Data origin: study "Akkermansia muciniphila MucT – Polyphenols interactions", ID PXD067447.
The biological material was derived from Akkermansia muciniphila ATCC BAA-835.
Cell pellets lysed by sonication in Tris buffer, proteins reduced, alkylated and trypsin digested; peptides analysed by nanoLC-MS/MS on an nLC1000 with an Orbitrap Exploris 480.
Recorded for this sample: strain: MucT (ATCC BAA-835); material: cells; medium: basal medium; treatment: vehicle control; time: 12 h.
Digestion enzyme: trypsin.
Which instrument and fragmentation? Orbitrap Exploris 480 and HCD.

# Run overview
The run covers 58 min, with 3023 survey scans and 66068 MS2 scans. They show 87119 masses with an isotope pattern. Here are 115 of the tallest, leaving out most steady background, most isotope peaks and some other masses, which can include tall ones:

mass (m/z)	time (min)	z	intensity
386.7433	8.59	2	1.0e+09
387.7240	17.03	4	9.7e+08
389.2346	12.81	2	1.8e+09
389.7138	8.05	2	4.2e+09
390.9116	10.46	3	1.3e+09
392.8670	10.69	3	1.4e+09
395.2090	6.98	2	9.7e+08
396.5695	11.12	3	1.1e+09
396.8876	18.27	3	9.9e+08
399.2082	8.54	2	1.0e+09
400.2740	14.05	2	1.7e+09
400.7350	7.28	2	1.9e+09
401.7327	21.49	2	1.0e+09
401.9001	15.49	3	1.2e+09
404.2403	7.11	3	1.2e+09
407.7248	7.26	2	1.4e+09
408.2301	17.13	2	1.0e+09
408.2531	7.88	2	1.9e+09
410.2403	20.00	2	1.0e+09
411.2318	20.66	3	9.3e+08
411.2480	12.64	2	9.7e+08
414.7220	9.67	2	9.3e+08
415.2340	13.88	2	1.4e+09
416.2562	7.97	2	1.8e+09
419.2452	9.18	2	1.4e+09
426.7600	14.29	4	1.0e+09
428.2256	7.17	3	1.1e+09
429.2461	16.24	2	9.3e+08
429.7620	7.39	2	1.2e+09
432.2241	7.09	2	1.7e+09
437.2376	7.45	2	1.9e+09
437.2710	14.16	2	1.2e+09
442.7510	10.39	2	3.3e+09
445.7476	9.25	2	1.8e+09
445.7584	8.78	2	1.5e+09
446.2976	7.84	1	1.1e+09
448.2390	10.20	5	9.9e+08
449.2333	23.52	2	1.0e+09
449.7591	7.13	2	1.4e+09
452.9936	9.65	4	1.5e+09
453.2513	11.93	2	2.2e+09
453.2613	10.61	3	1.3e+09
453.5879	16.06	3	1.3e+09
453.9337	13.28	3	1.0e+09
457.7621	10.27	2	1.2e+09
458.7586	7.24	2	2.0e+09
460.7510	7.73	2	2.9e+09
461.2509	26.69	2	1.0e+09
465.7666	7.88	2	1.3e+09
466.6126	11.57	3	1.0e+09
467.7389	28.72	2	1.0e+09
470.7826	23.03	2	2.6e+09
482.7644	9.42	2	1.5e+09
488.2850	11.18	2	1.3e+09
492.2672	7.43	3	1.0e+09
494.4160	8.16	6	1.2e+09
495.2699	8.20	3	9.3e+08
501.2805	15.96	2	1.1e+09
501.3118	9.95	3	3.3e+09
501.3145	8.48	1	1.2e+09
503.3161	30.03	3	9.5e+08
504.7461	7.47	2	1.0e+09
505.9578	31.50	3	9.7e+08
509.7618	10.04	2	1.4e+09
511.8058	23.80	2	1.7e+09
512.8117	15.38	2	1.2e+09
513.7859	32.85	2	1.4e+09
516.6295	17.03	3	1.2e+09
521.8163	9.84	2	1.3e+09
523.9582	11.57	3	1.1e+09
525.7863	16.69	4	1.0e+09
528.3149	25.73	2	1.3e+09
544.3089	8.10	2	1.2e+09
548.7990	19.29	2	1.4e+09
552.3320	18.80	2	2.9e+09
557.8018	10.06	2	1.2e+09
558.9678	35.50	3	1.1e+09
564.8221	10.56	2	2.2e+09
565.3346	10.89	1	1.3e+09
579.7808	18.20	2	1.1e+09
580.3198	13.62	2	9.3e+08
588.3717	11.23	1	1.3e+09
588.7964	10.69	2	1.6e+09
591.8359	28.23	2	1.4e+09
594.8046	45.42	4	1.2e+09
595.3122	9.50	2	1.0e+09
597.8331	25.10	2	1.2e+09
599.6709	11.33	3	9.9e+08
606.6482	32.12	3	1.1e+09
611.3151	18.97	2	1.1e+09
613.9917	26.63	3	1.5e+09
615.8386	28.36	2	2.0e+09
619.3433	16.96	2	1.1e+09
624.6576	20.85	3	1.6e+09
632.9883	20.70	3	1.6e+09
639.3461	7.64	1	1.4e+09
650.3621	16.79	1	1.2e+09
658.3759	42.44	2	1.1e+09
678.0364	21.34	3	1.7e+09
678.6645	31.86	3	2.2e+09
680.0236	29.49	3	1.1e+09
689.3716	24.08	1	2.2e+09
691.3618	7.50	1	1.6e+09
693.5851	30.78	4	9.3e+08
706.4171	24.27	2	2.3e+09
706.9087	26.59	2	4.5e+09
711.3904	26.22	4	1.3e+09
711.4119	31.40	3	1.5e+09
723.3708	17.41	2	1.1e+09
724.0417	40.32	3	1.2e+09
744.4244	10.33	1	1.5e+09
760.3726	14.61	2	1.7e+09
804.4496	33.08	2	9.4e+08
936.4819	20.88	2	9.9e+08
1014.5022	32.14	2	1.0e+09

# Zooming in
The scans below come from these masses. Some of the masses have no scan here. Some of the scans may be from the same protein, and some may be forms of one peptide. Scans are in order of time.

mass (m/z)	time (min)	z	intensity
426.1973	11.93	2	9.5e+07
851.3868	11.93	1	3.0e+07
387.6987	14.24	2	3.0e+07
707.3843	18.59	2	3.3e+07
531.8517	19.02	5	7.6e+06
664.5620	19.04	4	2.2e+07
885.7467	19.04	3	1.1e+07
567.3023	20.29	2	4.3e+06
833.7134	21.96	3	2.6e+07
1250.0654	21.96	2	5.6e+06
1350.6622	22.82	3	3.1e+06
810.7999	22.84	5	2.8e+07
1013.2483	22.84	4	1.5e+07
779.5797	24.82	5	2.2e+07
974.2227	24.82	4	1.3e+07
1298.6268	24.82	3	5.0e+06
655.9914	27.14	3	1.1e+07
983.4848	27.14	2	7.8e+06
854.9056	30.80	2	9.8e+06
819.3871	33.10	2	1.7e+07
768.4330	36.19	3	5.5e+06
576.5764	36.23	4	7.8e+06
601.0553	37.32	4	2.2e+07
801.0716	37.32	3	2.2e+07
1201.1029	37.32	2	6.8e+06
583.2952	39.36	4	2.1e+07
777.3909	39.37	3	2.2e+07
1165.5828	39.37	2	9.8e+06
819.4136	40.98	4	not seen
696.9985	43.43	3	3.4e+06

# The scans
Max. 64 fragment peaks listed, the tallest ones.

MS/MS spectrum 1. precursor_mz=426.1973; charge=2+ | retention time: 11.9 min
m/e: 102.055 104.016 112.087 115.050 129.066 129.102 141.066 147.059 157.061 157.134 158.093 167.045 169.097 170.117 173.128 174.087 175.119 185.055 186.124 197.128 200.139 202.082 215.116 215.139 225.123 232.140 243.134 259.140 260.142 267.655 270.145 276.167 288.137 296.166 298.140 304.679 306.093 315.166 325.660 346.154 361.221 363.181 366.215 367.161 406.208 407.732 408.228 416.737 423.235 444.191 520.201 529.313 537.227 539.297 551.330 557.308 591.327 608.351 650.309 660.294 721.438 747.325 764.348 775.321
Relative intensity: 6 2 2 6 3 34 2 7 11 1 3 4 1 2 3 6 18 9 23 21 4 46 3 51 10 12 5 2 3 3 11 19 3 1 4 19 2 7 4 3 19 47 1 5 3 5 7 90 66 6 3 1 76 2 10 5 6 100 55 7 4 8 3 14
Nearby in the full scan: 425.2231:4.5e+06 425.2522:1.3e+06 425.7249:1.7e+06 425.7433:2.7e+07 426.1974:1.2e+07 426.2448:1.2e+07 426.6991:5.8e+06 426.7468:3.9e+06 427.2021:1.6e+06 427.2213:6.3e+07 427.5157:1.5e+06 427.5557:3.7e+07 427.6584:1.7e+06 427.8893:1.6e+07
Peak labels: y1 +R = 175.119, y2 +G = 232.140, y3 +M = 363.181, y4 +C(+71.04) = 537.227, y5 +L = 650.309, y5++ = 325.660, y6 +N = 764.348, b2 +SN = 202.082, b3 +L = 315.166, y1-NH3 = 158.093, y2-NH3 = 215.116, y3-NH3 = 346.154, y4-NH3 = 520.201, y6-NH3 = 747.325, b2-NH3 = 185.055, b3-NH3 = 298.140, a2 = 174.087, R-NH3 immonium = 112.087
Putative peptide: SNLC(+71.04)MGR
Probability: 90%
Other candidates: none
From: Hyalurononglucosaminidase (Amuc_0052, B2ULA9)

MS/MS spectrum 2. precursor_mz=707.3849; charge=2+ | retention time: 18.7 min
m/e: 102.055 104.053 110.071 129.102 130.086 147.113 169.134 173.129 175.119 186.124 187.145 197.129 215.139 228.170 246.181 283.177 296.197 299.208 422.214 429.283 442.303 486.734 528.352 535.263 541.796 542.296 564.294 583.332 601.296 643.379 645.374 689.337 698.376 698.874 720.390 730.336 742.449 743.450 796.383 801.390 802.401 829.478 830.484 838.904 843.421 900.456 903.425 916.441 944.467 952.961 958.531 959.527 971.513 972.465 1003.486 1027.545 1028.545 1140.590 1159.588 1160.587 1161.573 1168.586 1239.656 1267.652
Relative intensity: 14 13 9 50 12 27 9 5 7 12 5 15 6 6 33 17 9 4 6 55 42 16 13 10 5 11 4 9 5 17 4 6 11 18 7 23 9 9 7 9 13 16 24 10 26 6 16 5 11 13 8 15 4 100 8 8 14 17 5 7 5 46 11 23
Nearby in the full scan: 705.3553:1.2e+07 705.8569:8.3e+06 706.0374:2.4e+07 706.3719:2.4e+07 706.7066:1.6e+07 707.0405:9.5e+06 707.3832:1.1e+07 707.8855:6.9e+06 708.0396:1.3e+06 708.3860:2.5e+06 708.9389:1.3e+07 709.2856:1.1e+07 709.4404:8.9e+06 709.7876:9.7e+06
Peak labels: y1 +K = 147.113, y2 +V = 246.181, y4 +PV = 442.303, b5 = 601.296, b6 +E = 730.336, b7 +I = 843.421, b7++ = 422.214, b8 +E = 972.465, b8++ = 486.734, b9++ +P = 535.263, b10 +V = 1168.586, b11 +V = 1267.652, y1-H2O = 129.102, y1-NH3 = 130.086, y2-H2O = 228.170, y11-H2O = 1239.656, a8 = 944.467, a10 = 1140.590, precursor-H2O++ = 698.376, precursor-NH3++ = 698.874, int. PV-CO = 169.134, int. PV = 197.129, int. PVV = 296.197, E immonium = 102.055
Putative peptide: REESVEIEPVVK
Probability: 99%
Other candidates: none
From: Hyalurononglucosaminidase (Amuc_0052, B2ULA9)
Probable second peptide in the scan: KKVAELADDGMESVDVPGKK/3 at m/z 706.04, with y4 = 429.283, y5 = 528.352, y6 = 643.379, y7 = 742.449, y8 = 829.478, b10 = 1027.545

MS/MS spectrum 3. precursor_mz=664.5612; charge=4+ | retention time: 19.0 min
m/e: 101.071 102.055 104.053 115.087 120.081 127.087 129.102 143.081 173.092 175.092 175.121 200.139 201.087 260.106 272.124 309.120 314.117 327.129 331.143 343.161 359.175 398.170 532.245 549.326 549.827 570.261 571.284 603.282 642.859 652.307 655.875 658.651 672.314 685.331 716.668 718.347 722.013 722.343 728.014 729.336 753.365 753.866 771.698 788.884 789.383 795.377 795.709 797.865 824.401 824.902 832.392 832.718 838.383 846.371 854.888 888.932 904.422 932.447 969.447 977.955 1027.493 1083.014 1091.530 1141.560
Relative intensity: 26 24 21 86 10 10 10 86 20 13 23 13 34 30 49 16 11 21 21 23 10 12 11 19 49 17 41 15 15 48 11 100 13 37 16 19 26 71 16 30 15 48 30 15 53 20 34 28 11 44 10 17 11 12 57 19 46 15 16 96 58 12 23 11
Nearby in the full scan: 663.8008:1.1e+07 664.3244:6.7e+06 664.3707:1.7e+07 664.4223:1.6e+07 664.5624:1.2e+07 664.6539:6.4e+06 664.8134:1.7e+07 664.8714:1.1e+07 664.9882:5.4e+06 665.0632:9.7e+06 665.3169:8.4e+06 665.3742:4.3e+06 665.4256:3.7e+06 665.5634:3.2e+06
Peak labels: y1 +R = 175.121, y10 = 1141.560, y10++ = 571.284, y12++ +SD = 672.314, y13++ +N = 729.336, y14++ +H = 797.865, y14+++ = 532.245, y15++ +N = 854.888, y15+++ = 570.261, y16++ +V = 904.422, y16+++ = 603.282, y17++ +F = 977.955, y17+++ = 652.307, y18++ +V = 1027.493, y18+++ = 685.331, y19+++ +Q = 728.014, y20+++ +M = 771.698, y21+++ +A = 795.377, y22+++ +E = 838.383, b2 +AA = 143.081, b3 +E = 272.124, b4 +A = 343.161, y15-NH3++ = 846.371, y17-NH3++ = 969.447, y19-NH3++ = 1083.014, a2 = 115.087, int. AE-CO = 173.092, int. AE = 201.087, int. MQ = 260.106, int. AMQ = 331.143, int. MQV = 359.175, int. DQGP = 398.170, Q immonium = 101.071, E immonium = 102.055, M immonium = 104.053, F immonium = 120.081, y21+++ isotope = 795.709
Putative peptide: AAEAMQVFVNHNSDQGPNGHGYRR
Probability: 99%
Other candidates: none
From: Hyalurononglucosaminidase (Amuc_0052, B2ULA9)

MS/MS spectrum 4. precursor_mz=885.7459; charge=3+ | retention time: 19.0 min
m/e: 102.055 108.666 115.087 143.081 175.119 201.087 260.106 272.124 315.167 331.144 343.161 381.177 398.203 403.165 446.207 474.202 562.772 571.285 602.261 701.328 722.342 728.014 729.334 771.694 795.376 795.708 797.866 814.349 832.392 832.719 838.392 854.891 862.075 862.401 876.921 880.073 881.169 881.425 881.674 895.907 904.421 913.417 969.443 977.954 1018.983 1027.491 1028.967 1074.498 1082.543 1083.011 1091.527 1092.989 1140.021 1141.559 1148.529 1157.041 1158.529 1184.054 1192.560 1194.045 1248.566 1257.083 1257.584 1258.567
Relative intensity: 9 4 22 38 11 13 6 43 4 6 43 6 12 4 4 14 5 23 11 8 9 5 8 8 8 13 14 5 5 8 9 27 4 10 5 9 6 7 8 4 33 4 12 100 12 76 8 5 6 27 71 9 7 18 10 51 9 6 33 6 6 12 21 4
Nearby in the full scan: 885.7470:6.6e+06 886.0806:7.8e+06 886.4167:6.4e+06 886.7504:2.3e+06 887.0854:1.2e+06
Same neutral mass as scan 3, in a different charge state and at about the same time. The peaks in common include that scan's y13++, y14++, y15++, y16++, y17++, y18++, y21+++ and y22+++.
Peak labels: y1 +R = 175.119, y10 = 1141.559, y10++ = 571.285, y13++ +NSD = 729.334, y14++ +H = 797.866, y15++ +N = 854.891, y16++ +V = 904.421, y17++ +F = 977.954, y18++ +V = 1027.491, y19++ +Q = 1091.527, y20++ +M = 1157.041, y21++ +A = 1192.560, y21+++ = 795.376, y22++ +E = 1257.083, y22+++ = 838.392, b2 +AA = 143.081, b3 +E = 272.124, b4 +A = 343.161, b5 +M = 474.202, b6 +Q = 602.261, b7 +V = 701.328, y10-NH3++ = 562.772, y16-NH3++ = 895.907, y17-NH3++ = 969.443, y18-NH3++ = 1018.983, y19-NH3++ = 1083.011, y20-NH3++ = 1148.529, y21-NH3++ = 1184.054, y22-NH3++ = 1248.566, a2 = 115.087, a4 = 315.167, a5 = 446.207, precursor-NH3+++ = 880.073, int. AE = 201.087, int. MQ = 260.106, int. AMQ = 331.144, int. AEAM = 403.165, E immonium = 102.055, y21+++ isotope = 795.708, y22++ isotope = 1257.584
Putative peptide: AAEAMQVFVNHNSDQGPNGHGYRR
Probability: 99%
Other candidates: none
From: Hyalurononglucosaminidase (Amuc_0052, B2ULA9)

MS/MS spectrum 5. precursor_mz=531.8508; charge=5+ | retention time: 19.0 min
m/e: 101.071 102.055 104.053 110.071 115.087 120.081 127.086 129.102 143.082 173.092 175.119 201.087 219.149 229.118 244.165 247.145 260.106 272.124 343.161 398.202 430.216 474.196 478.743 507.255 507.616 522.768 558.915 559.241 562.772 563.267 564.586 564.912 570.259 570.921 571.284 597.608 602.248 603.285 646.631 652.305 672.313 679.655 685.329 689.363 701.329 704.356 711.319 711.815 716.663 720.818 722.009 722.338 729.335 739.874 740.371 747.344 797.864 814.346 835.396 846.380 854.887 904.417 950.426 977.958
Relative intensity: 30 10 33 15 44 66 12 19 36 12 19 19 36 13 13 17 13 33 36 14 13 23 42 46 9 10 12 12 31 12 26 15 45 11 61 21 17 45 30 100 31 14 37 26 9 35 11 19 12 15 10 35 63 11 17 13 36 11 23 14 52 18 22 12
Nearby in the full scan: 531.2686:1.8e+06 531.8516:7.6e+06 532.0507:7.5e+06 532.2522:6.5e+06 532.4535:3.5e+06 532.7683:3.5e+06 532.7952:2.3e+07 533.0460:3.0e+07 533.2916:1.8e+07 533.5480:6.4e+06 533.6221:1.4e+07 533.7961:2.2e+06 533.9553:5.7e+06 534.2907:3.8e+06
The same neutral mass as scan 4, in a different charge state and at about the same time. Shared peaks include that scan's b7, y1, y10++, y13++, y14++, y15++, y16++ and y17++.
Peak labels: y1 +R = 175.119, y7++ = 430.216, y8++ +P = 478.743, y9++ +G = 507.255, y10++ +Q = 571.284, y12++ +SD = 672.313, y13++ +N = 729.335, y14++ +H = 797.864, y15++ +N = 854.887, y15+++ = 570.259, y16++ +V = 904.417, y16+++ = 603.285, y17++ +F = 977.958, y17+++ = 652.305, y18+++ +V = 685.329, b2 +AA = 143.082, b3 +E = 272.124, b4 +A = 343.161, b7 +MQV = 701.329, y10-NH3++ = 562.772, y13-NH3++ = 720.818, y15-NH3++ = 846.380, a2 = 115.087, int. AE-CO = 173.092, int. AE = 201.087, int. VF-CO = 219.149, int. VF = 247.145, int. MQ = 260.106, Q immonium = 101.071, E immonium = 102.055, M immonium = 104.053, H immonium = 110.071, F immonium = 120.081
Putative peptide: AAEAMQVFVNHNSDQGPNGHGYRR
Probability: 99%
Other candidates: none
From: Hyalurononglucosaminidase (Amuc_0052, B2ULA9)

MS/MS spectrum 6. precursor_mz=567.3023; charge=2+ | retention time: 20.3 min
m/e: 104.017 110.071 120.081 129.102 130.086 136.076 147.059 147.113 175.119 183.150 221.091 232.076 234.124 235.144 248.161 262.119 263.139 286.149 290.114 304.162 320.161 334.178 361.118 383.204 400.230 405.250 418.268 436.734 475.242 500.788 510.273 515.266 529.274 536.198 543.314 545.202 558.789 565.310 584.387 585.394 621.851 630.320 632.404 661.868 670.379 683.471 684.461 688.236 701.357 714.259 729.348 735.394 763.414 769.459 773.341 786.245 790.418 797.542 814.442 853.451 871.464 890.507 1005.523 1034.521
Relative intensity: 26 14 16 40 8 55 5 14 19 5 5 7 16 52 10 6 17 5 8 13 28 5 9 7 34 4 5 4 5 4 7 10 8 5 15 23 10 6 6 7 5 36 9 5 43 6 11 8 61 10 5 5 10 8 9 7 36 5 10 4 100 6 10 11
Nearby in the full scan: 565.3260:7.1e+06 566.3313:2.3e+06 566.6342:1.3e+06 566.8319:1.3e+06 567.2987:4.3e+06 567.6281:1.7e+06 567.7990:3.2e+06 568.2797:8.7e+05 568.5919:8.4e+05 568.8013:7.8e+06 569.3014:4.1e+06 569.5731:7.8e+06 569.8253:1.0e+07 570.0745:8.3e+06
Peak labels: y1 +R = 175.119, y4 +PGA = 400.230, y5 +E = 529.274, y6 +T = 630.320, y7 +A = 701.357, y8 +L = 814.442, y9 +G = 871.464, y10 +Y = 1034.521, b2 +VY = 263.139, b3 +G = 320.161, y3-NH3 = 286.149, y4-NH3 = 383.204, y9-H2O = 853.451, a2 = 235.144, precursor-NH3++ = 558.789, int. YG = 221.091, int. YGL = 334.178, Y immonium = 136.076
Putative peptide: VYGLATEPGAR
Probability: 99%
Other candidates: none
From: Hyalurononglucosaminidase (Amuc_0052, B2ULA9)

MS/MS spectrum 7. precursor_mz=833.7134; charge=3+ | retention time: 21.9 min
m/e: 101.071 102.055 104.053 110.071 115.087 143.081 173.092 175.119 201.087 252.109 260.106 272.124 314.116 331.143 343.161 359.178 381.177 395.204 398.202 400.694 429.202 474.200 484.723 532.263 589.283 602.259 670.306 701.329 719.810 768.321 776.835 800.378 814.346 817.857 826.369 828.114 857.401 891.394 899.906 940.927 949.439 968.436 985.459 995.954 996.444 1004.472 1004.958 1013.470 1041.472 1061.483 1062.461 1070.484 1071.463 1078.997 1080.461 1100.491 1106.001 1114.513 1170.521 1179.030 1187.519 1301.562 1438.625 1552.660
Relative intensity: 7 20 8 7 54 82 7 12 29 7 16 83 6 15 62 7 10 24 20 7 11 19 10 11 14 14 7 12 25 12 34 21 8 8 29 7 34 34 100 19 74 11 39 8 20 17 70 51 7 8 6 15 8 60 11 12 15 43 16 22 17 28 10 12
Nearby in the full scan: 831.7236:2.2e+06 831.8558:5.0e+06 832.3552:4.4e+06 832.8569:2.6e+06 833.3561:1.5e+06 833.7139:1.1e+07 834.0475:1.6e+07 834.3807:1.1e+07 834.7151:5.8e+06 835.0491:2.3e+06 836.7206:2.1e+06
Compared with scan 3, this peptide measures about 156.10 Da lighter. The peaks in common include scan 3's b2, b3, b4 and y1. Shifted by that mass, divided by the ion's charge: scan 3's y10 to 985.459 (y9 here), y14++ to 719.810 (y13++ here), y15++ to 776.835 (y14++ here), y16++ to 826.369 (y15++ here), y17++ to 899.906 (y16++ here).
Peak labels: y1 +R = 175.119, y3 +GY = 395.204, y4 +H = 532.263, y5 +G = 589.283, y7 +PN = 800.378, y7++ = 400.694, y8 +G = 857.401, y8++ = 429.202, y9 +Q = 985.459, y10 +D = 1100.491, y11 +S = 1187.519, y12 +N = 1301.562, y13 +H = 1438.625, y13++ = 719.810, y14 +N = 1552.660, y14++ = 776.835, y15++ +V = 826.369, y16++ +F = 899.906, y17++ +V = 949.439, y18++ +Q = 1013.470, y19++ +M = 1078.997, y20++ +A = 1114.513, y21++ +E = 1179.030, b2 +AA = 143.081, b3 +E = 272.124, b4 +A = 343.161, b5 +M = 474.200, b6 +Q = 602.259, b7 +V = 701.329, y9-NH3 = 968.436, y9-NH3++ = 484.723, y14-NH3++ = 768.321, y15-NH3++ = 817.857, y16-NH3++ = 891.394, y17-NH3++ = 940.927, y18-H2O++ = 1004.472, y18-NH3++ = 1004.958, y19-NH3++ = 1070.484, y20-NH3++ = 1106.001, y21-NH3++ = 1170.521, a2 = 115.087, int. AE-CO = 173.092, int. AE = 201.087, int. NH = 252.109, int. MQ = 260.106, int. AMQ = 331.143, int. MQV = 359.178, Q immonium = 101.071, E immonium = 102.055, M immonium = 104.053, H immonium = 110.071
Putative peptide: AAEAMQVFVNHNSDQGPNGHGYR
Probability: 99%
Other candidates: none
From: Hyalurononglucosaminidase (Amuc_0052, B2ULA9)

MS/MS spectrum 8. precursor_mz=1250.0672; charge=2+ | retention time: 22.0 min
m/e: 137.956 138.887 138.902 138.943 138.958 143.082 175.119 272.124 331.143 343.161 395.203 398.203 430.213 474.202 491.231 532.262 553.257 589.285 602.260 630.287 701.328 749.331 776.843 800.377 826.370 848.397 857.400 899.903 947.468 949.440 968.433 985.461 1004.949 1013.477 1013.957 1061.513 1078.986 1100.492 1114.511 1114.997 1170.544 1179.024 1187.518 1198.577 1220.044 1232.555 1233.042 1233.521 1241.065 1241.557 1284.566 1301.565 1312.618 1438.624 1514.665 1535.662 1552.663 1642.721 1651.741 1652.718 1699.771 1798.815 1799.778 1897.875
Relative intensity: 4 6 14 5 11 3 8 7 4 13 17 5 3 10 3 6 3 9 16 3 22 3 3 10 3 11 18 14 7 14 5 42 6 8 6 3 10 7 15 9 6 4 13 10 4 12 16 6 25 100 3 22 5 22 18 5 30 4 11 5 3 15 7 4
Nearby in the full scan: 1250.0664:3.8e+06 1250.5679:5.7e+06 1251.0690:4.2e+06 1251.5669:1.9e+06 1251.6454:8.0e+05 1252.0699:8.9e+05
Same neutral mass as scan 7, in a different charge state and at about the same time. Shared peaks include scan 7's y14++, y15++, y16++, y17++, y18++, y19++, y20++ and y21++.
Peak labels: y1 +R = 175.119, y3 +GY = 395.203, y4 +H = 532.262, y5 +G = 589.285, y7 +PN = 800.377, y8 +G = 857.400, y9 +Q = 985.461, y10 +D = 1100.492, y11 +S = 1187.518, y12 +N = 1301.565, y13 +H = 1438.624, y14 +N = 1552.663, y14++ = 776.843, y15 +V = 1651.741, y15++ = 826.370, y16 +F = 1798.815, y16++ = 899.903, y17 +V = 1897.875, y17++ = 949.440, y18++ +Q = 1013.477, y19++ +M = 1078.986, y20++ +A = 1114.511, y21++ +E = 1179.024, b2 +AA = 143.082, b3 +E = 272.124, b4 +A = 343.161, b5 +M = 474.202, b6 +Q = 602.260, b7 +V = 701.328, b8 +F = 848.397, b9 +V = 947.468, b10 +N = 1061.513, b11 +H = 1198.577, b12 +N = 1312.618, b14 +SD = 1514.665, b15 +Q = 1642.721, b16 +G = 1699.771, y9-NH3 = 968.433, y18-NH3++ = 1004.949, b14-NH3++ = 749.331, precursor-H2O++ = 1241.065, precursor-NH3++ = 1241.557, int. AMQ = 331.143, int. AMQV = 430.213
Putative peptide: AAEAMQVFVNHNSDQGPNGHGYR
Probability: 99%
Other candidates: none
From: Hyalurononglucosaminidase (Amuc_0052, B2ULA9)

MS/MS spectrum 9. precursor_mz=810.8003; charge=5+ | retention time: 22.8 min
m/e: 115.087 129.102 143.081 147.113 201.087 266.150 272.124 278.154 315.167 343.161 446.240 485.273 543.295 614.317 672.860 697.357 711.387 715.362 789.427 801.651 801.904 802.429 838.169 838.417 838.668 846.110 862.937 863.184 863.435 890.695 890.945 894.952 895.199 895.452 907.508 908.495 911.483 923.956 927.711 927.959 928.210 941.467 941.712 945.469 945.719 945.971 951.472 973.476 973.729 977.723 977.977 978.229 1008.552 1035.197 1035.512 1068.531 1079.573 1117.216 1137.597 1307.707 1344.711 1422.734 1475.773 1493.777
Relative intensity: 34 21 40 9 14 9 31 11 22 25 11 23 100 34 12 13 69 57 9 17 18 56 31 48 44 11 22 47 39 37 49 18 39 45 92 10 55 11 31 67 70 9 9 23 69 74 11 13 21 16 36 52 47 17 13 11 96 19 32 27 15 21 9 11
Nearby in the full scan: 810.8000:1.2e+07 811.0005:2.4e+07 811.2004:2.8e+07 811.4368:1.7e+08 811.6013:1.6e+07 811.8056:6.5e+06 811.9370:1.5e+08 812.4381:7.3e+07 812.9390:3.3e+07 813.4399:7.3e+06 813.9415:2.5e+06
Against scan 5, this peptide measures about 1394.75 Da heavier. Shared peaks include that scan's b2, b3 and b4. Moved by the same mass, divided by the ion's charge: that scan's y17+++ to 1117.216 (y29+++ here).
Peak labels: y22+++ = 846.110, y25+++ +NSD = 951.472, y29+++ = 1117.216, b2 +AA = 143.081, b3 +E = 272.124, b4 +A = 343.161, a2 = 115.087
Putative peptide: AAEAMQVFVNHNSDQGPNGHGYRREESVEIEPVVKR
Probability: 60%
Other candidates: something else (confidence 40%)
From: Hyalurononglucosaminidase (Amuc_0052, B2ULA9), if the peptide is right
Probable second peptide in the scan: KADGLETPVPAPPAMK/2 at m/z 811.43, with y1 = 147.113, y2 = 278.154, b3 = 315.167, y4 = 446.240, b5 = 485.273, y5 = 543.295, b6 = 614.317, y7 = 711.387, b7 = 715.362, y9 = 907.508, b9 = 911.483, y10 = 1008.552, b11 = 1079.573, y11 = 1137.597, y13 = 1307.707, b14 = 1344.711, y14 = 1422.734

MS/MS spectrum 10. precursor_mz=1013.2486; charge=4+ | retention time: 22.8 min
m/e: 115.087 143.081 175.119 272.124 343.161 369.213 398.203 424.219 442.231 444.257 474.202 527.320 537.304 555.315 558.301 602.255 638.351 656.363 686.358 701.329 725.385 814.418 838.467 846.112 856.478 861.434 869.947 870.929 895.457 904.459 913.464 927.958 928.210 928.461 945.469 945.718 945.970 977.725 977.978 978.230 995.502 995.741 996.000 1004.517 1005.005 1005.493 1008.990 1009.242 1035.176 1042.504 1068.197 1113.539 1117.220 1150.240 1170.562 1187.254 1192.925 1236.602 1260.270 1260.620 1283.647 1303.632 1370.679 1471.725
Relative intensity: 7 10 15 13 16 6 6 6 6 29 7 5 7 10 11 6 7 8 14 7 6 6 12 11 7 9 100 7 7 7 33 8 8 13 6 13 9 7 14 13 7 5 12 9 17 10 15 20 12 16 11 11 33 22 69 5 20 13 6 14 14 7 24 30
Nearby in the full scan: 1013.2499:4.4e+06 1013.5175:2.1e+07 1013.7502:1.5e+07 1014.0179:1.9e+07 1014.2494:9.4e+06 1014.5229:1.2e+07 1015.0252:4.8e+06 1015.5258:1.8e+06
Against scan 5, the neutral mass is about 1394.75 Da heavier. Recurring here: scan 5's b2, b3, b4, b7 and y1. Moved by the same mass, divided by the ion's charge: scan 5's y15+++ to 1035.176 (y27+++ here), y16+++ to 1068.197 (y28+++ here), y17+++ to 1117.220 (y29+++ here), y18+++ to 1150.240 (y30+++ here).
Peak labels: y1 +R = 175.119, y22+++ = 846.112, y24+++ +SD = 913.464, y27+++ +NHN = 1035.176, y28+++ +V = 1068.197, y29+++ +F = 1117.220, y30+++ +V = 1150.240, y31+++ +Q = 1192.925, y32+++ +M = 1236.602, y33++++ +A = 945.469, y34++++ +E = 977.725, b2 +AA = 143.081, b3 +E = 272.124, b4 +A = 343.161, b5 +M = 474.202, b6 +Q = 602.255, b7 +V = 701.329, a2 = 115.087, precursor-NH3++++ = 1008.990, y33++++ isotope = 945.718, y33++++ 2nd isotope = 945.970, y34++++ isotope = 977.978, y34++++ 2nd isotope = 978.230, precursor-NH3++++ isotope = 1009.242
Putative peptide: AAEAMQVFVNHNSDQGPNGHGYRREESVEIEPVVKR
Probability: 90%
Other candidates: none
From: Hyalurononglucosaminidase (Amuc_0052, B2ULA9)
Probable second peptide in the scan: LSSPGITSIGANNQGANPTAR/2 at m/z 1013.52, with b5 = 442.231, y4 = 444.257, b6 = 555.315, y5 = 558.301, b7 = 656.363, y7 = 686.358, y8 = 814.418, b9 = 856.478, y9 = 928.461, y10 = 1042.504, y11 = 1113.539, y12 = 1170.562, y13 = 1283.647, y14 = 1370.679, y15 = 1471.725

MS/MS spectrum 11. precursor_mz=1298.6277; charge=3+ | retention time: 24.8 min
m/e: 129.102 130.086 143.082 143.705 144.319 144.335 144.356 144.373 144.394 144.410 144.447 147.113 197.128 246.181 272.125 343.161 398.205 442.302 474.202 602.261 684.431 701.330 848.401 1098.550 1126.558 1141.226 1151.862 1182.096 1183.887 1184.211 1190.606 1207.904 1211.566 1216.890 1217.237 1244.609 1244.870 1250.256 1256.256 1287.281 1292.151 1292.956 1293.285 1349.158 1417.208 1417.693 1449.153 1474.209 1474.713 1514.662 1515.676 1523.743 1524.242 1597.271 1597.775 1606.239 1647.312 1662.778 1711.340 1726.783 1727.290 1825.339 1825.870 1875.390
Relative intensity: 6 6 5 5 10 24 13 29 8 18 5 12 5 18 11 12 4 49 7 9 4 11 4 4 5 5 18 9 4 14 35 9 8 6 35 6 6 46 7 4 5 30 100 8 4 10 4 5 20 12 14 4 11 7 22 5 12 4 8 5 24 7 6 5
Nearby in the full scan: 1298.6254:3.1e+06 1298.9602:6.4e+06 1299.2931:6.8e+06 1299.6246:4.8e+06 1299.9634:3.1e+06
Relative to scan 10, this peptide measures about 156.10 Da lighter. The peaks in common include scan 10's b2, b3, b4, b5, b6 and b7.
Peak labels: y1 +K = 147.113, y2 +V = 246.181, y4 +PV = 442.302, y6 +IE = 684.431, y21++ = 1190.606, y26++ = 1474.209, y27++ +V = 1523.743, y28++ +F = 1597.271, b2 +AA = 143.082, b3 +E = 272.125, b4 +A = 343.161, b5 +M = 474.202, b6 +Q = 602.261, b7 +V = 701.330, b8 +F = 848.401, b14 = 1514.662, b31++ = 1726.783, y1-H2O = 129.102, y1-NH3 = 130.086, y21-NH3++ = 1182.096, precursor-NH3+++ = 1292.956, precursor-NH3+++ isotope = 1293.285, b14 isotope = 1515.676, y27++ isotope = 1524.242, y28++ isotope = 1597.775
Putative peptide: AAEAMQVFVNHNSDQGPNGHGYRREESVEIEPVVK
Probability: 90%
Other candidates: none
From: Hyalurononglucosaminidase (Amuc_0052, B2ULA9)

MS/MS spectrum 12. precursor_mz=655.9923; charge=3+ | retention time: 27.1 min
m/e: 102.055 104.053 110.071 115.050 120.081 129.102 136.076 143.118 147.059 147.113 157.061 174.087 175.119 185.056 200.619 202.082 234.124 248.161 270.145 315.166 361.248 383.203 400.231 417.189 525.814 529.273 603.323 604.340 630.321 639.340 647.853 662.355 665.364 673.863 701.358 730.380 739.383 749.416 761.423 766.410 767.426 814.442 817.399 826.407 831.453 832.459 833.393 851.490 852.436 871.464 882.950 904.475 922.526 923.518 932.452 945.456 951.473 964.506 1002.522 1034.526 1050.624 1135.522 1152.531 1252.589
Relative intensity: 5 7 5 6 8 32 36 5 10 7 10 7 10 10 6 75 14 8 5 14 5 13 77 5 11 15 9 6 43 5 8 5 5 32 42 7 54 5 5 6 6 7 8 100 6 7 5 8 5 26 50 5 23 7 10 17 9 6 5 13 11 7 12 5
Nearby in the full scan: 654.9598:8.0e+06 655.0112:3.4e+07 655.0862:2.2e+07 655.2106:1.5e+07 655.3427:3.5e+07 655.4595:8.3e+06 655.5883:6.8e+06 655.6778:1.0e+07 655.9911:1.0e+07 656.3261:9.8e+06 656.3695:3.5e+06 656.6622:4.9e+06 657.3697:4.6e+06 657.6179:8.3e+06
Against scan 1, this peptide measures about 1114.58 Da heavier. The peaks in common include scan 1's b2, b3 and y1. Moved by the same mass, divided by the ion's charge: that scan's y5++ to 882.950 (y16++ here).
Peak labels: y1 +R = 175.119, y4 +PGA = 400.231, y4++ = 200.619, y5 +E = 529.273, y6 +T = 630.321, y7 +A = 701.358, y8 +L = 814.442, y9 +G = 871.464, y10 +Y = 1034.526, y13++ +GRV = 673.863, y14++ +M = 739.383, y15++ +C(+71.04) = 826.407, y16++ +L = 882.950, b2 +SN = 202.082, b3 +L = 315.166, b7++ = 417.189, b8 +V = 932.452, b10 +YG = 1152.531, y4-NH3 = 383.203, y14-H2O++ = 730.380, y15-H2O++ = 817.399, b2-NH3 = 185.056, a2 = 174.087, E immonium = 102.055, M immonium = 104.053, Y immonium = 136.076
Putative peptide: SNLC(+71.04)MGRVYGLATEPGAR
Probability: 90%
Other candidates: none
From: Hyalurononglucosaminidase (Amuc_0052, B2ULA9)

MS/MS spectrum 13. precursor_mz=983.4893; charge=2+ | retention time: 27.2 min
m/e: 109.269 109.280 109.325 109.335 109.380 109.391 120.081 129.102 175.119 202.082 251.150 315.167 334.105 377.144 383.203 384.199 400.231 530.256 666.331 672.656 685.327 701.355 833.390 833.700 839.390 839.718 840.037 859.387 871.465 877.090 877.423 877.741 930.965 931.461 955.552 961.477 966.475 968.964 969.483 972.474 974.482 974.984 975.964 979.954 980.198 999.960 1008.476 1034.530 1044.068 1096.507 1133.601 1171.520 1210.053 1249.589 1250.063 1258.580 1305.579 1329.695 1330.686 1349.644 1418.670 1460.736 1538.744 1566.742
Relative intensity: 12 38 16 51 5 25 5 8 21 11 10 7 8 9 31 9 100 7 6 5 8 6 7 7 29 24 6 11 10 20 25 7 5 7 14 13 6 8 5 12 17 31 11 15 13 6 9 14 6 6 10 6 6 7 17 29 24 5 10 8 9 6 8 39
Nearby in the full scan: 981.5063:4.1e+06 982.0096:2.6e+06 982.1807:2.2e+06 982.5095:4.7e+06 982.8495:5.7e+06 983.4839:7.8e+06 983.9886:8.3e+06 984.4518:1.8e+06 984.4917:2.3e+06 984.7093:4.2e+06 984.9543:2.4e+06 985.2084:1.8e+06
Peak labels: y1 +R = 175.119, y4 +PGA = 400.231, y7 +ATE = 701.355, y9 +GL = 871.465, y10 +Y = 1034.530, y11 +V = 1133.601, b2 +SN = 202.082, b3 +L = 315.167, b14 = 1566.742, y4-NH3 = 383.203, y13-NH3 = 1329.695, y14-NH3 = 1460.736, y17-H2O++ = 930.965, y17-NH3++ = 931.461, a14 = 1538.744, precursor-H2O++ = 974.482, precursor-NH3++ = 974.984
Putative peptide: SNLC(+71.04)MGRVYGLATEPGAR
Probability: 40%
Other candidates: something else (confidence 60%)
From: Hyalurononglucosaminidase (Amuc_0052, B2ULA9), if the peptide is right

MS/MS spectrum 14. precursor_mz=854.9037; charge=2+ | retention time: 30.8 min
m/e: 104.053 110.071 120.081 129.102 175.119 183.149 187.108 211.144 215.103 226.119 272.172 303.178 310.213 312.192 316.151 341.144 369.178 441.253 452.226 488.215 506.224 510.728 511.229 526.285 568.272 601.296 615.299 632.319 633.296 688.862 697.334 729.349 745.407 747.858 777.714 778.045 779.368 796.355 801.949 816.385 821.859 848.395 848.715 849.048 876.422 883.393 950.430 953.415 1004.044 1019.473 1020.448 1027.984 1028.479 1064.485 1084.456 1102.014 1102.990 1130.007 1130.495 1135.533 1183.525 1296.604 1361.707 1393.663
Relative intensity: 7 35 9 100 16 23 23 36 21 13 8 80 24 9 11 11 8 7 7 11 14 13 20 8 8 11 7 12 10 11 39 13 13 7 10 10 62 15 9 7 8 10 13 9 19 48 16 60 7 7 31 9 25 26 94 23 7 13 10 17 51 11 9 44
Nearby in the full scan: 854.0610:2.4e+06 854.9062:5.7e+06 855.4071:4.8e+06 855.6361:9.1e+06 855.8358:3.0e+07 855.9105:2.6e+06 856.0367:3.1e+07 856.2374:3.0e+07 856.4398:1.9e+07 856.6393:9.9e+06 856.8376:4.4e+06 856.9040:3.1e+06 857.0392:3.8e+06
Peak labels: y1 +R = 175.119, y3 +YN = 452.226, y6 +PTE = 779.368, y7 +C(+71.04) = 953.415, y8 +M = 1084.456, y9 +V = 1183.525, y10 +L = 1296.604, y11 +P = 1393.663, y11++ = 697.334, y12++ +T = 747.858, b2 +DV = 215.103, b3 +T = 316.151, b5 +PL = 526.285, a2 = 187.108, int. PLV = 310.213, int. TPL = 312.192, int. PLVM = 441.253, int. PLVMC(+71.04) = 615.299, M immonium = 104.053
Putative peptide: DVTPLVMC(+71.04)PTEYNR
Probability: 90%
Other candidates: none
From: Hyalurononglucosaminidase (Amuc_0052, B2ULA9)

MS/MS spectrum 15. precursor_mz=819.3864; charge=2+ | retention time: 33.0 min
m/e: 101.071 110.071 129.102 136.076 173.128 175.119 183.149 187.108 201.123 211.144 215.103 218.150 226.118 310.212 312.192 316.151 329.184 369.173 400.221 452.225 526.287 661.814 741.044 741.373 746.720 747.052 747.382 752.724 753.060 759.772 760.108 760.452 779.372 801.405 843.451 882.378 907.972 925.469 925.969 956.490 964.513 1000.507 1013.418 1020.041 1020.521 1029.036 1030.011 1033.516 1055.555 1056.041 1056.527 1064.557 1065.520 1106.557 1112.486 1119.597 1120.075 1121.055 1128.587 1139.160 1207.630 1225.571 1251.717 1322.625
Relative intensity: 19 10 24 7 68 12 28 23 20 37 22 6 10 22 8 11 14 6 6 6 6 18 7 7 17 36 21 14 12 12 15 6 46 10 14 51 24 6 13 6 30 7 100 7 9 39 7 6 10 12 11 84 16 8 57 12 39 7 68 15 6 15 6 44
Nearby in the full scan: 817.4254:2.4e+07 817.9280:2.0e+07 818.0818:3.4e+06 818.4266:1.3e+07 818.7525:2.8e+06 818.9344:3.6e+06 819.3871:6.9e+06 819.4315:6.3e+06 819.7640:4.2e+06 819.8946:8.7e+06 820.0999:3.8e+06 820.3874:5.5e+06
Against scan 14, this peptide measures about 71.03 Da lighter. Shared peaks include that scan's b2, b3, b5, y1, y3 and y6. Shifted by that mass: scan 14's y7 to 882.378, y8 to 1013.418, y9 to 1112.486, y10 to 1225.571, y11 to 1322.625.
Peak labels: y1 +R = 175.119, y3 +YN = 452.225, y6 +PTE = 779.372, y7 +C = 882.378, y8 +M = 1013.418, y9 +V = 1112.486, y10 +L = 1225.571, y11 +P = 1322.625, y11++ = 661.814, b2 +DV = 215.103, b3 +T = 316.151, b5 +PL = 526.287, a2 = 187.108, int. PLV = 310.212, int. TPL = 312.192, Y immonium = 136.076
Putative peptide: DVTPLVMCPTEYNR
Probability: 99%
Other candidates: none
From: Hyalurononglucosaminidase (Amuc_0052, B2ULA9)

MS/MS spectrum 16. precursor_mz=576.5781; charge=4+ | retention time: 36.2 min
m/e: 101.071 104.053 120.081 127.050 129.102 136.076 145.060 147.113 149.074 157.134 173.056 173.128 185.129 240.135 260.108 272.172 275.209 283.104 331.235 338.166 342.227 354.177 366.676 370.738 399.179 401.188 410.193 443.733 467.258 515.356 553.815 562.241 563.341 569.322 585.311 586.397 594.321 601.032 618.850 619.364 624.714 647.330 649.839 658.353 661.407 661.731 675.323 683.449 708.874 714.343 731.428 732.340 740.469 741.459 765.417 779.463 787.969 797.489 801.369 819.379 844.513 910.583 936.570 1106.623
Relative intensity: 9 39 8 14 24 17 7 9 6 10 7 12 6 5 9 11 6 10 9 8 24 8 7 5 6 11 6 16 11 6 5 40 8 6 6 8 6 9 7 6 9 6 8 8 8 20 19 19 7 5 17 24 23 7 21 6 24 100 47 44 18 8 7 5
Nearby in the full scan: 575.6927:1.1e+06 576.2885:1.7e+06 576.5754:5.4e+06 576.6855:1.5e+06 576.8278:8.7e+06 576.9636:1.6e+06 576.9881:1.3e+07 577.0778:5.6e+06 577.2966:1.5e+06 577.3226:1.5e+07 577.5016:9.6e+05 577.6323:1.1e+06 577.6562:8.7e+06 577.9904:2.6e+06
Peak labels: y1 +K = 147.113, y2 +K = 275.209, y9 = 1106.623, y9++ = 553.815, y12++ +NKI = 731.428, y13++ +L = 787.969, y14++ +L = 844.513, y14+++ = 563.341, y15+++ +L = 601.032, y16++ +A = 936.570, y16+++ = 624.714, b2 +GD = 173.056, y1-H2O = 129.102, y13-NH3++ = 779.463, a2 = 145.060, Q immonium = 101.071, M immonium = 104.053, F immonium = 120.081
Putative peptide: GDMQALLLNKINDEFVKVKK
Probability: 90%
Other candidates: none
From: Hyalurononglucosaminidase (Amuc_0052, B2ULA9)
Probable second peptide in the scan: HGGFYLGSIGGPAAILAK/3 at m/z 576.99, with y3 = 331.235, b4 = 399.179, y5 = 515.356, b5 = 562.241, y6 = 586.397, b6 = 675.323, y7 = 683.449, y8 = 740.469, y9 = 797.489, b8 = 819.379

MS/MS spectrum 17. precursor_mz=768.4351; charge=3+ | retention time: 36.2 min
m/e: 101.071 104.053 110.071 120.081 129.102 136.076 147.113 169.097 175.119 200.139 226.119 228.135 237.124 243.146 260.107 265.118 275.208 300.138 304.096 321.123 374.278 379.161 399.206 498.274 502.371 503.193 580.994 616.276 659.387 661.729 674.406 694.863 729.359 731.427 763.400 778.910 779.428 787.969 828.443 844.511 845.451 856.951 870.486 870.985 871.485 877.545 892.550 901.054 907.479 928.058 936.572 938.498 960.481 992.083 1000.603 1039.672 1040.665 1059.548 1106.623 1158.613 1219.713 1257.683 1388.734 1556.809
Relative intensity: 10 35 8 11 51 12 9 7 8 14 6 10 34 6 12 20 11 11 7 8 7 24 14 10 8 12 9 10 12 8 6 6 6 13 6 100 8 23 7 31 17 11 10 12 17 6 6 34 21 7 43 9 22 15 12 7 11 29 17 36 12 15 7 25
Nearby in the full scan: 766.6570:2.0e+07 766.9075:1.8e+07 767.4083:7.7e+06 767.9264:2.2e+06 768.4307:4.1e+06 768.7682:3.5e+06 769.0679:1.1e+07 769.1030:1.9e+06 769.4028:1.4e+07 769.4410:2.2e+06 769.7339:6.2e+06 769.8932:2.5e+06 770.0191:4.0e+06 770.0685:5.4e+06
Same neutral mass as scan 16, in a different charge state and at about the same time. Shared peaks include that scan's y1, y2, y9, y12++, y13++, y14++ and y16++.
Peak labels: y1 +K = 147.113, y2 +K = 275.208, y3 +V = 374.278, y4 +K = 502.371, y7 +EFV = 877.545, y9 +ND = 1106.623, y10 +I = 1219.713, y11++ +K = 674.406, y12++ +N = 731.427, y13++ +L = 787.969, y14++ +L = 844.511, y15++ +L = 901.054, y16++ +A = 936.572, y17++ +Q = 1000.603, b3 +GDM = 304.096, b5 +QA = 503.193, b6 +L = 616.276, b7 +L = 729.359, y1-H2O = 129.102, y15-NH3++ = 892.550, y16-NH3++ = 928.058, y17-NH3++ = 992.083, Q immonium = 101.071, M immonium = 104.053, F immonium = 120.081
Putative peptide: GDMQALLLNKINDEFVKVKK
Probability: 99%
Other candidates: none
From: Hyalurononglucosaminidase (Amuc_0052, B2ULA9)
Probable second peptide in the scan: TYNITGVPAMVVVDADGKELGR/3 at m/z 769.07, with y1 = 175.119, b2 = 265.118, b3 = 379.161, y6 = 659.387, y8 = 845.451, y9 = 960.481, y10 = 1059.548, y11 = 1158.613, y12 = 1257.683, y15 = 1556.809

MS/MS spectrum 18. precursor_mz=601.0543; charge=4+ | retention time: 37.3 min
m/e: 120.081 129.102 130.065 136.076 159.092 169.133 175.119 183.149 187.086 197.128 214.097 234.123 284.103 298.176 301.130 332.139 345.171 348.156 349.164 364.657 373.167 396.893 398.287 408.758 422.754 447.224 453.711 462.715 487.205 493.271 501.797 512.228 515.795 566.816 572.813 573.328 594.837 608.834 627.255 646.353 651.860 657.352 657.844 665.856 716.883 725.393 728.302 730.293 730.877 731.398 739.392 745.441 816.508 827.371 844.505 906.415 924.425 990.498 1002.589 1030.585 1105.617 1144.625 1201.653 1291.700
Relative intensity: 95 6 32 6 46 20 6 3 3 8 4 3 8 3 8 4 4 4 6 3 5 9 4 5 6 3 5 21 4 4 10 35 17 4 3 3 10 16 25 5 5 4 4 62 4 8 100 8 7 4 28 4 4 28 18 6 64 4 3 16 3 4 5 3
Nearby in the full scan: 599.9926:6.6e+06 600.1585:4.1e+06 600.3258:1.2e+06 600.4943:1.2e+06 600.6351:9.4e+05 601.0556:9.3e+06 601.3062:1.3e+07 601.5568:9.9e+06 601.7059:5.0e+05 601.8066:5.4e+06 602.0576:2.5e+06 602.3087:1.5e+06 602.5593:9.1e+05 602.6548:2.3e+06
Peak labels: y1 +R = 175.119, y2 +C(+71.04) = 349.164, y3 +Y = 512.228, y4 +D = 627.255, y5 +T = 728.302, y5++ = 364.657, y6 +V = 827.371, y7 +P = 924.425, y7++ = 462.715, b3 +IKR = 398.287, b6 +PSY = 745.441, b7 +V = 844.505, b7++ = 422.754, b8 +W = 1030.585, b8++ = 515.795, b9++ +W = 608.834, b10++ +N = 665.856, b11++ +F = 739.392, y2-NH3 = 332.139, y7-H2O = 906.415, y7-H2O++ = 453.711, b11-NH3++ = 730.877, a7 = 816.508, a8 = 1002.589, int. PV-CO = 169.133, int. PV = 197.128, int. PVT = 298.176, int. WN = 301.130, int. WW-CO = 345.171, int. PSY = 348.156, int. WW = 373.167, int. PSYV = 447.224, int. WWN = 487.205, F immonium = 120.081, Y immonium = 136.076, W immonium = 159.092
Putative peptide: IKRPSYVWWNFPVTDYC(+71.04)R
Probability: 90%
Other candidates: none
From: Hyalurononglucosaminidase (Amuc_0052, B2ULA9)

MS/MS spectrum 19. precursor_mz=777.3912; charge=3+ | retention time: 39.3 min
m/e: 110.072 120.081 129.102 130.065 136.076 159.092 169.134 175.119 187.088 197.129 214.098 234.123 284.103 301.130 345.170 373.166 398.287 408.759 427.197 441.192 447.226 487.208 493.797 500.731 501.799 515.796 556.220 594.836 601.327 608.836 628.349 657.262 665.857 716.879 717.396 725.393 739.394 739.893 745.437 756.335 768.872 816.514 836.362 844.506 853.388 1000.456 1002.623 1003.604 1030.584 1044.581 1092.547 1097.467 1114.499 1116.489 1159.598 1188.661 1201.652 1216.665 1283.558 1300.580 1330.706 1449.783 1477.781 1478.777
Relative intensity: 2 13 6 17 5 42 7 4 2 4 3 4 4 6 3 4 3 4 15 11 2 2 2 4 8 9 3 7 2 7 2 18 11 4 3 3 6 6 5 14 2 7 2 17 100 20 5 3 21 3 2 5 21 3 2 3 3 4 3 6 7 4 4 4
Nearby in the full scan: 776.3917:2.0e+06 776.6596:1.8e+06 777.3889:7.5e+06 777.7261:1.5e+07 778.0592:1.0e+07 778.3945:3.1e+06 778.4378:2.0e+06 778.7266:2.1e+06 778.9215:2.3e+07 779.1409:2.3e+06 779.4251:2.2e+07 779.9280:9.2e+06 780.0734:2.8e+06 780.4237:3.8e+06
Against scan 18, the neutral mass is about 71.04 Da lighter. The peaks in common include scan 18's b6, b7, b8, b8++, b9++, b10++, b11++ and y1. Moved by the same mass: scan 18's y3 to 441.192, y4 to 556.220, y5 to 657.262, y6 to 756.335, y7 to 853.388.
Peak labels: y1 +R = 175.119, y3 +YC = 441.192, y4 +D = 556.220, y5 +T = 657.262, y6 +V = 756.335, y7 +P = 853.388, y7++ = 427.197, y8 +F = 1000.456, y8++ = 500.731, y9 +N = 1114.499, y10 +W = 1300.580, b3 +IKR = 398.287, b6 +PSY = 745.437, b7 +V = 844.506, b8 +W = 1030.584, b8++ = 515.796, b9 +W = 1216.665, b9++ = 608.836, b10 +N = 1330.706, b10++ = 665.857, b11 +F = 1477.781, b11++ = 739.394, y7-NH3 = 836.362, y9-NH3 = 1097.467, y10-NH3 = 1283.558, a7 = 816.514, a9 = 1188.661, a11 = 1449.783, int. PV-CO = 169.134, int. PV = 197.129, int. WN = 301.130, int. WW-CO = 345.170, int. WW = 373.166, int. PSYV = 447.226, int. WWN = 487.208, F immonium = 120.081, Y immonium = 136.076, W immonium = 159.092, b11++ isotope = 739.893, b11 isotope = 1478.777
Putative peptide: IKRPSYVWWNFPVTDYCR
Probability: 99%
Other candidates: none
From: Hyalurononglucosaminidase (Amuc_0052, B2ULA9)

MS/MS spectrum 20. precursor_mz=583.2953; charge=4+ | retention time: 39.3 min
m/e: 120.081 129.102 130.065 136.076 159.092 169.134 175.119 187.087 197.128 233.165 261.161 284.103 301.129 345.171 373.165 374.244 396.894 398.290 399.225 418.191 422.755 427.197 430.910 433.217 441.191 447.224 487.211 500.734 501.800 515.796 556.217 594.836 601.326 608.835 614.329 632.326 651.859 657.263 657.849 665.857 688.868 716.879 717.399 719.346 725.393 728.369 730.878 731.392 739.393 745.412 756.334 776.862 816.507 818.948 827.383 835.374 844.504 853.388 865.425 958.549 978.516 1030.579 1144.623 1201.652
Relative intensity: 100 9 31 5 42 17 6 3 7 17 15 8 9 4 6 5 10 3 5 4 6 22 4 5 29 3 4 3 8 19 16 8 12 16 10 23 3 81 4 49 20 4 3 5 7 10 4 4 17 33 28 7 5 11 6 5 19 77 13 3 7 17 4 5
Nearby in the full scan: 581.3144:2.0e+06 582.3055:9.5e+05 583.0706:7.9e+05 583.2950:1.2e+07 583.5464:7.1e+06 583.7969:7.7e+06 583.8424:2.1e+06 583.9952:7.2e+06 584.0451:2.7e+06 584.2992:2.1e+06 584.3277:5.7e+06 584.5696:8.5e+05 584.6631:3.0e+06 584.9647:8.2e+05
Same neutral mass as scan 19, in a different charge state and at about the same time. Recurring here: scan 19's y1, y3, y4, y5, y6, y7, y7++ and y8++.
Peak labels: y1 +R = 175.119, y3 +YC = 441.191, y4 +D = 556.217, y5 +T = 657.263, y6 +V = 756.334, y7 +P = 853.388, y7++ = 427.197, y8++ +F = 500.734, b3 +IKR = 398.290, b7 = 844.504, b7++ = 422.755, b8 +W = 1030.579, b8++ = 515.796, b9++ +W = 608.835, b10++ +N = 665.857, b11++ +F = 739.393, b17+++ = 719.346, y7-H2O = 835.374, y7-H2O++ = 418.191, b11-NH3++ = 730.878, a7 = 816.507, int. PV-CO = 169.134, int. PV = 197.128, int. WN = 301.129, int. WW-CO = 345.171, int. WW = 373.165, int. PSYV = 447.224, int. WWN = 487.211, F immonium = 120.081, Y immonium = 136.076, W immonium = 159.092
Putative peptide: IKRPSYVWWNFPVTDYCR
Probability: 99%
Other candidates: none
From: Hyalurononglucosaminidase (Amuc_0052, B2ULA9)
Probable second peptide in the scan: IFLIGDIIHNPEVNR/3 at m/z 583.99, with b2 = 261.161, b3 = 374.244, y5 = 614.329, y6 = 728.369, y7 = 865.425, y8 = 978.516

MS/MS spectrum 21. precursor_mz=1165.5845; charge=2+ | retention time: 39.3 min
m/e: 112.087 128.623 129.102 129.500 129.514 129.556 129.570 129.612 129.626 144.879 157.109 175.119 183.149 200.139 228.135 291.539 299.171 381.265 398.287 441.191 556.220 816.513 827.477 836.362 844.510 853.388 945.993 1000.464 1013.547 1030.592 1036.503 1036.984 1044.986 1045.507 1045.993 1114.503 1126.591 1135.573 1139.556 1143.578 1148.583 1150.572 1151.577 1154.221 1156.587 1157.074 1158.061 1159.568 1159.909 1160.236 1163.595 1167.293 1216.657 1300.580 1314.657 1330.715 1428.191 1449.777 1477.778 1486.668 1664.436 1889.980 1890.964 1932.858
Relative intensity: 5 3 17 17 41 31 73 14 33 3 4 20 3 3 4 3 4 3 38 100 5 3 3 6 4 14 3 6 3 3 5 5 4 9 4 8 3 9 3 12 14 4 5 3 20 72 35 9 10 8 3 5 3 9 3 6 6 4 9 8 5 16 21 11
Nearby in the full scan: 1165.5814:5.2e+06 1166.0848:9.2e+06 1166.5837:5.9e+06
The same neutral mass as scan 20, at another charge and at about the same time. Shared peaks include scan 20's b3, b7, b8, y1, y3, y4 and y7.
Peak labels: y1 +R = 175.119, y3 +YC = 441.191, y4 +D = 556.220, y7 +PVT = 853.388, y8 +F = 1000.464, y9 +N = 1114.503, y10 +W = 1300.580, y11 +W = 1486.668, y15 = 1932.858, y16++ +R = 1044.986, b3 +IKR = 398.287, b7 = 844.510, b8 +W = 1030.592, b9 +W = 1216.657, b10 +N = 1330.715, b11 +F = 1477.778, b15 = 1889.980, y1-H2O = 157.109, y7-NH3 = 836.362, b3-NH3 = 381.265, b7-NH3 = 827.477, b8-NH3 = 1013.547, a7 = 816.513, a11 = 1449.777, precursor-H2O++ = 1156.587, precursor-NH3++ = 1157.074, R-NH3 immonium = 112.087
Putative peptide: IKRPSYVWWNFPVTDYCR
Probability: 99%
Other candidates: none
From: Hyalurononglucosaminidase (Amuc_0052, B2ULA9)

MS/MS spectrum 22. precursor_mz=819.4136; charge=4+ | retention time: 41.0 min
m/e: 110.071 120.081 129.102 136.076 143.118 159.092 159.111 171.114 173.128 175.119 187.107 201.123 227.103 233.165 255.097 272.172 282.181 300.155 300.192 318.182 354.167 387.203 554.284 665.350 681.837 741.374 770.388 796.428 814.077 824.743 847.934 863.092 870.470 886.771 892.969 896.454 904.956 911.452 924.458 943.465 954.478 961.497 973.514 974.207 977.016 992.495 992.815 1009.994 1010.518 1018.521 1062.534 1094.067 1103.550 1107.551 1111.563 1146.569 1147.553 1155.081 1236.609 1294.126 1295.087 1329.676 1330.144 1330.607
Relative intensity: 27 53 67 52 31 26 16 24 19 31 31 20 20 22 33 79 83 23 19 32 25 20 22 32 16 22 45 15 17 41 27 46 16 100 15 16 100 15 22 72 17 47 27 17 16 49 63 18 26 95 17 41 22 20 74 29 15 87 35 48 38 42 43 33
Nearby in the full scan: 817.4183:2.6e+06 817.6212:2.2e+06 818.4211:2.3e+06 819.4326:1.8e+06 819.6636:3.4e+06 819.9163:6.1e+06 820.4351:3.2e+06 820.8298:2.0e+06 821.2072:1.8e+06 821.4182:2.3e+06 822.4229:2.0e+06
Peak labels: y1 +R = 175.119, y11++ = 681.837, y14++ +GFK = 847.934, y15++ +N = 904.956, y16++ +I = 961.497, y17++ +N = 1018.521, y18++ +W = 1111.563, y18+++ = 741.374, y19++ +S = 1155.081, y19+++ = 770.388, y20++ +Y = 1236.609, y20+++ = 824.743, y21++ +D = 1294.126, y21+++ = 863.092, y22+++ +A = 886.771, y23+++ +L = 924.458, y24+++ +G = 943.465, y25+++ +F = 992.495, b2 +VS = 187.107, b3 +L = 300.192, b23++ = 1330.144, y15-NH3++ = 896.454, y17-NH3++ = 1009.994, y19-NH3++ = 1146.569, b3-H2O = 282.181, a2 = 159.111, int. GL-CO = 143.118, int. GL = 171.114, int. SL-CO = 173.128, int. SL = 201.123, int. LAD = 300.155, int. LFG = 318.182, F immonium = 120.081, Y immonium = 136.076, W immonium = 159.092
Putative peptide: VSLFGLADYSWNINGFKSEESWKEGVRR
Probability: 99%
Other candidates: none
From: Hyalurononglucosaminidase (Amuc_0052, B2ULA9)

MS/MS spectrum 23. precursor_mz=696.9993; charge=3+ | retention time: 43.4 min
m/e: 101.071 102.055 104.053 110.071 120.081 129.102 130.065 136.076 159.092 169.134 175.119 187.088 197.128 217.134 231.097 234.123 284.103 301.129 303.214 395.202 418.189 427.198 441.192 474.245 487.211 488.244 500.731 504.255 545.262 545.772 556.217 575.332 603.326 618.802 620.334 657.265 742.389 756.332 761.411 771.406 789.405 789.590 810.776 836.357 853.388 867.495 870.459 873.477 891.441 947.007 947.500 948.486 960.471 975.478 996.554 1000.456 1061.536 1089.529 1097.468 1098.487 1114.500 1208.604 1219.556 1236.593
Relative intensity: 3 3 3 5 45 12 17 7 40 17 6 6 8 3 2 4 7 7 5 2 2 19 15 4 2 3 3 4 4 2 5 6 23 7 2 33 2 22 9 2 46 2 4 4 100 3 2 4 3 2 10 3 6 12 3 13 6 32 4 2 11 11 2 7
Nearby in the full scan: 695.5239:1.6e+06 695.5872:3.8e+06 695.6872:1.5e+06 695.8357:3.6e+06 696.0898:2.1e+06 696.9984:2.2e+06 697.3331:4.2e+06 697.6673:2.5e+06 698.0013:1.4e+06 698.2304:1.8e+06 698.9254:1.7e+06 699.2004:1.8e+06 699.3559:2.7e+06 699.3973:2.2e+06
Against scan 19, the neutral mass is about 241.18 Da lighter. The peaks in common include scan 19's y4, y5, y6, y7, y7++, y8, y8++ and y9. Shifted by that mass, divided by the ion's charge: scan 19's b6 to 504.255 (b4 here), b7 to 603.326 (b5 here), b8 to 789.405 (b6 here), b8++ to 395.202 (b6++ here), b9 to 975.478 (b7 here).
Peak labels: y1 +R = 175.119, y3 +YC = 441.192, y4 +D = 556.217, y5 +T = 657.265, y6 +V = 756.332, y7 +P = 853.388, y7++ = 427.198, y8 +F = 1000.456, y8++ = 500.731, y9 +N = 1114.500, b4 = 504.255, b5 +V = 603.326, b6 +W = 789.405, b6++ = 395.202, b7 +W = 975.478, b7++ = 488.244, b8 +N = 1089.529, b8++ = 545.262, b9 +F = 1236.593, b9++ = 618.802, y7-NH3 = 836.357, y7-H2O++ = 418.189, y9-NH3 = 1097.468, b9-NH3 = 1219.556, a5 = 575.332, a6 = 761.411, a8 = 1061.536, a9 = 1208.604, int. PV-CO = 169.134, int. PV = 197.128, int. WN = 301.129, int. WWN = 487.211, F immonium = 120.081, Y immonium = 136.076, W immonium = 159.092
Putative peptide: RPSYVWWNFPVTDYCR
Probability: 99%
Other candidates: none
From: Hyalurononglucosaminidase (Amuc_0052, B2ULA9)

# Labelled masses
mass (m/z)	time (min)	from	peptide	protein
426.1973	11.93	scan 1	SNLC(+71.04)MGR	Hyalurononglucosaminidase (B2ULA9)
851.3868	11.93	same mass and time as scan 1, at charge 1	SNLC(+71.04)MGR	Hyalurononglucosaminidase (B2ULA9)
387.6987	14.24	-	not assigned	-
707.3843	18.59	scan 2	REESVEIEPVVK	Hyalurononglucosaminidase (B2ULA9)
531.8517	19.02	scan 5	AAEAMQVFVNHNSDQGPNGHGYRR	Hyalurononglucosaminidase (B2ULA9)
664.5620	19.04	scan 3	AAEAMQVFVNHNSDQGPNGHGYRR	Hyalurononglucosaminidase (B2ULA9)
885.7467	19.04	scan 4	AAEAMQVFVNHNSDQGPNGHGYRR	Hyalurononglucosaminidase (B2ULA9)
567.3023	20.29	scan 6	VYGLATEPGAR	Hyalurononglucosaminidase (B2ULA9)
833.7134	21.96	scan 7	AAEAMQVFVNHNSDQGPNGHGYR	Hyalurononglucosaminidase (B2ULA9)
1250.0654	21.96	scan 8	AAEAMQVFVNHNSDQGPNGHGYR	Hyalurononglucosaminidase (B2ULA9)
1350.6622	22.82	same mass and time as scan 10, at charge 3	AAEAMQVFVNHNSDQGPNGHGYRREESVEIEPVVKR	Hyalurononglucosaminidase (B2ULA9)
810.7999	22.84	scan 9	AAEAMQVFVNHNSDQGPNGHGYRREESVEIEPVVKR (uncertain)	Hyalurononglucosaminidase (B2ULA9), if the peptide is right
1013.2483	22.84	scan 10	AAEAMQVFVNHNSDQGPNGHGYRREESVEIEPVVKR	Hyalurononglucosaminidase (B2ULA9)
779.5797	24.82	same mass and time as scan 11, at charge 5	AAEAMQVFVNHNSDQGPNGHGYRREESVEIEPVVK	Hyalurononglucosaminidase (B2ULA9)
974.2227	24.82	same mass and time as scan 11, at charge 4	AAEAMQVFVNHNSDQGPNGHGYRREESVEIEPVVK	Hyalurononglucosaminidase (B2ULA9)
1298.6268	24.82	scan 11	AAEAMQVFVNHNSDQGPNGHGYRREESVEIEPVVK	Hyalurononglucosaminidase (B2ULA9)
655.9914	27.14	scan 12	SNLC(+71.04)MGRVYGLATEPGAR	Hyalurononglucosaminidase (B2ULA9)
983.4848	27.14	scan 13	SNLC(+71.04)MGRVYGLATEPGAR (only a guess)	Hyalurononglucosaminidase (B2ULA9), if the peptide is right
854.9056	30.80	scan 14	DVTPLVMC(+71.04)PTEYNR	Hyalurononglucosaminidase (B2ULA9)
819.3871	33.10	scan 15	DVTPLVMCPTEYNR	Hyalurononglucosaminidase (B2ULA9)
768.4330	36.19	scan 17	GDMQALLLNKINDEFVKVKK	Hyalurononglucosaminidase (B2ULA9)
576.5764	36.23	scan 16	GDMQALLLNKINDEFVKVKK	Hyalurononglucosaminidase (B2ULA9)
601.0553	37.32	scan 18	IKRPSYVWWNFPVTDYC(+71.04)R	Hyalurononglucosaminidase (B2ULA9)
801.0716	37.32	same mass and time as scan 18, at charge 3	IKRPSYVWWNFPVTDYC(+71.04)R	Hyalurononglucosaminidase (B2ULA9)
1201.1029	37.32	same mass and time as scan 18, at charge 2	IKRPSYVWWNFPVTDYC(+71.04)R	Hyalurononglucosaminidase (B2ULA9)
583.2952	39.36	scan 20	IKRPSYVWWNFPVTDYCR	Hyalurononglucosaminidase (B2ULA9)
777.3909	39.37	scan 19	IKRPSYVWWNFPVTDYCR	Hyalurononglucosaminidase (B2ULA9)
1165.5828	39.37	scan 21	IKRPSYVWWNFPVTDYCR	Hyalurononglucosaminidase (B2ULA9)
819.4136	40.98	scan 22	VSLFGLADYSWNINGFKSEESWKEGVRR	Hyalurononglucosaminidase (B2ULA9)
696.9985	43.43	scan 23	RPSYVWWNFPVTDYCR	Hyalurononglucosaminidase (B2ULA9)

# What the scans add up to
- Scans 1, 2, 3, 4, 5, 6, 7, 8, 10, 11, 12, 14, 15, 16, 17, 18, 19, 20, 21, 22 and 23: 13 peptides of Hyalurononglucosaminidase (Amuc_0052, B2ULA9). These scans cover residues 249-282, 329-364, 383-410 and 415-450 of its 953 residues. Scans 9 and 13 may belong here too.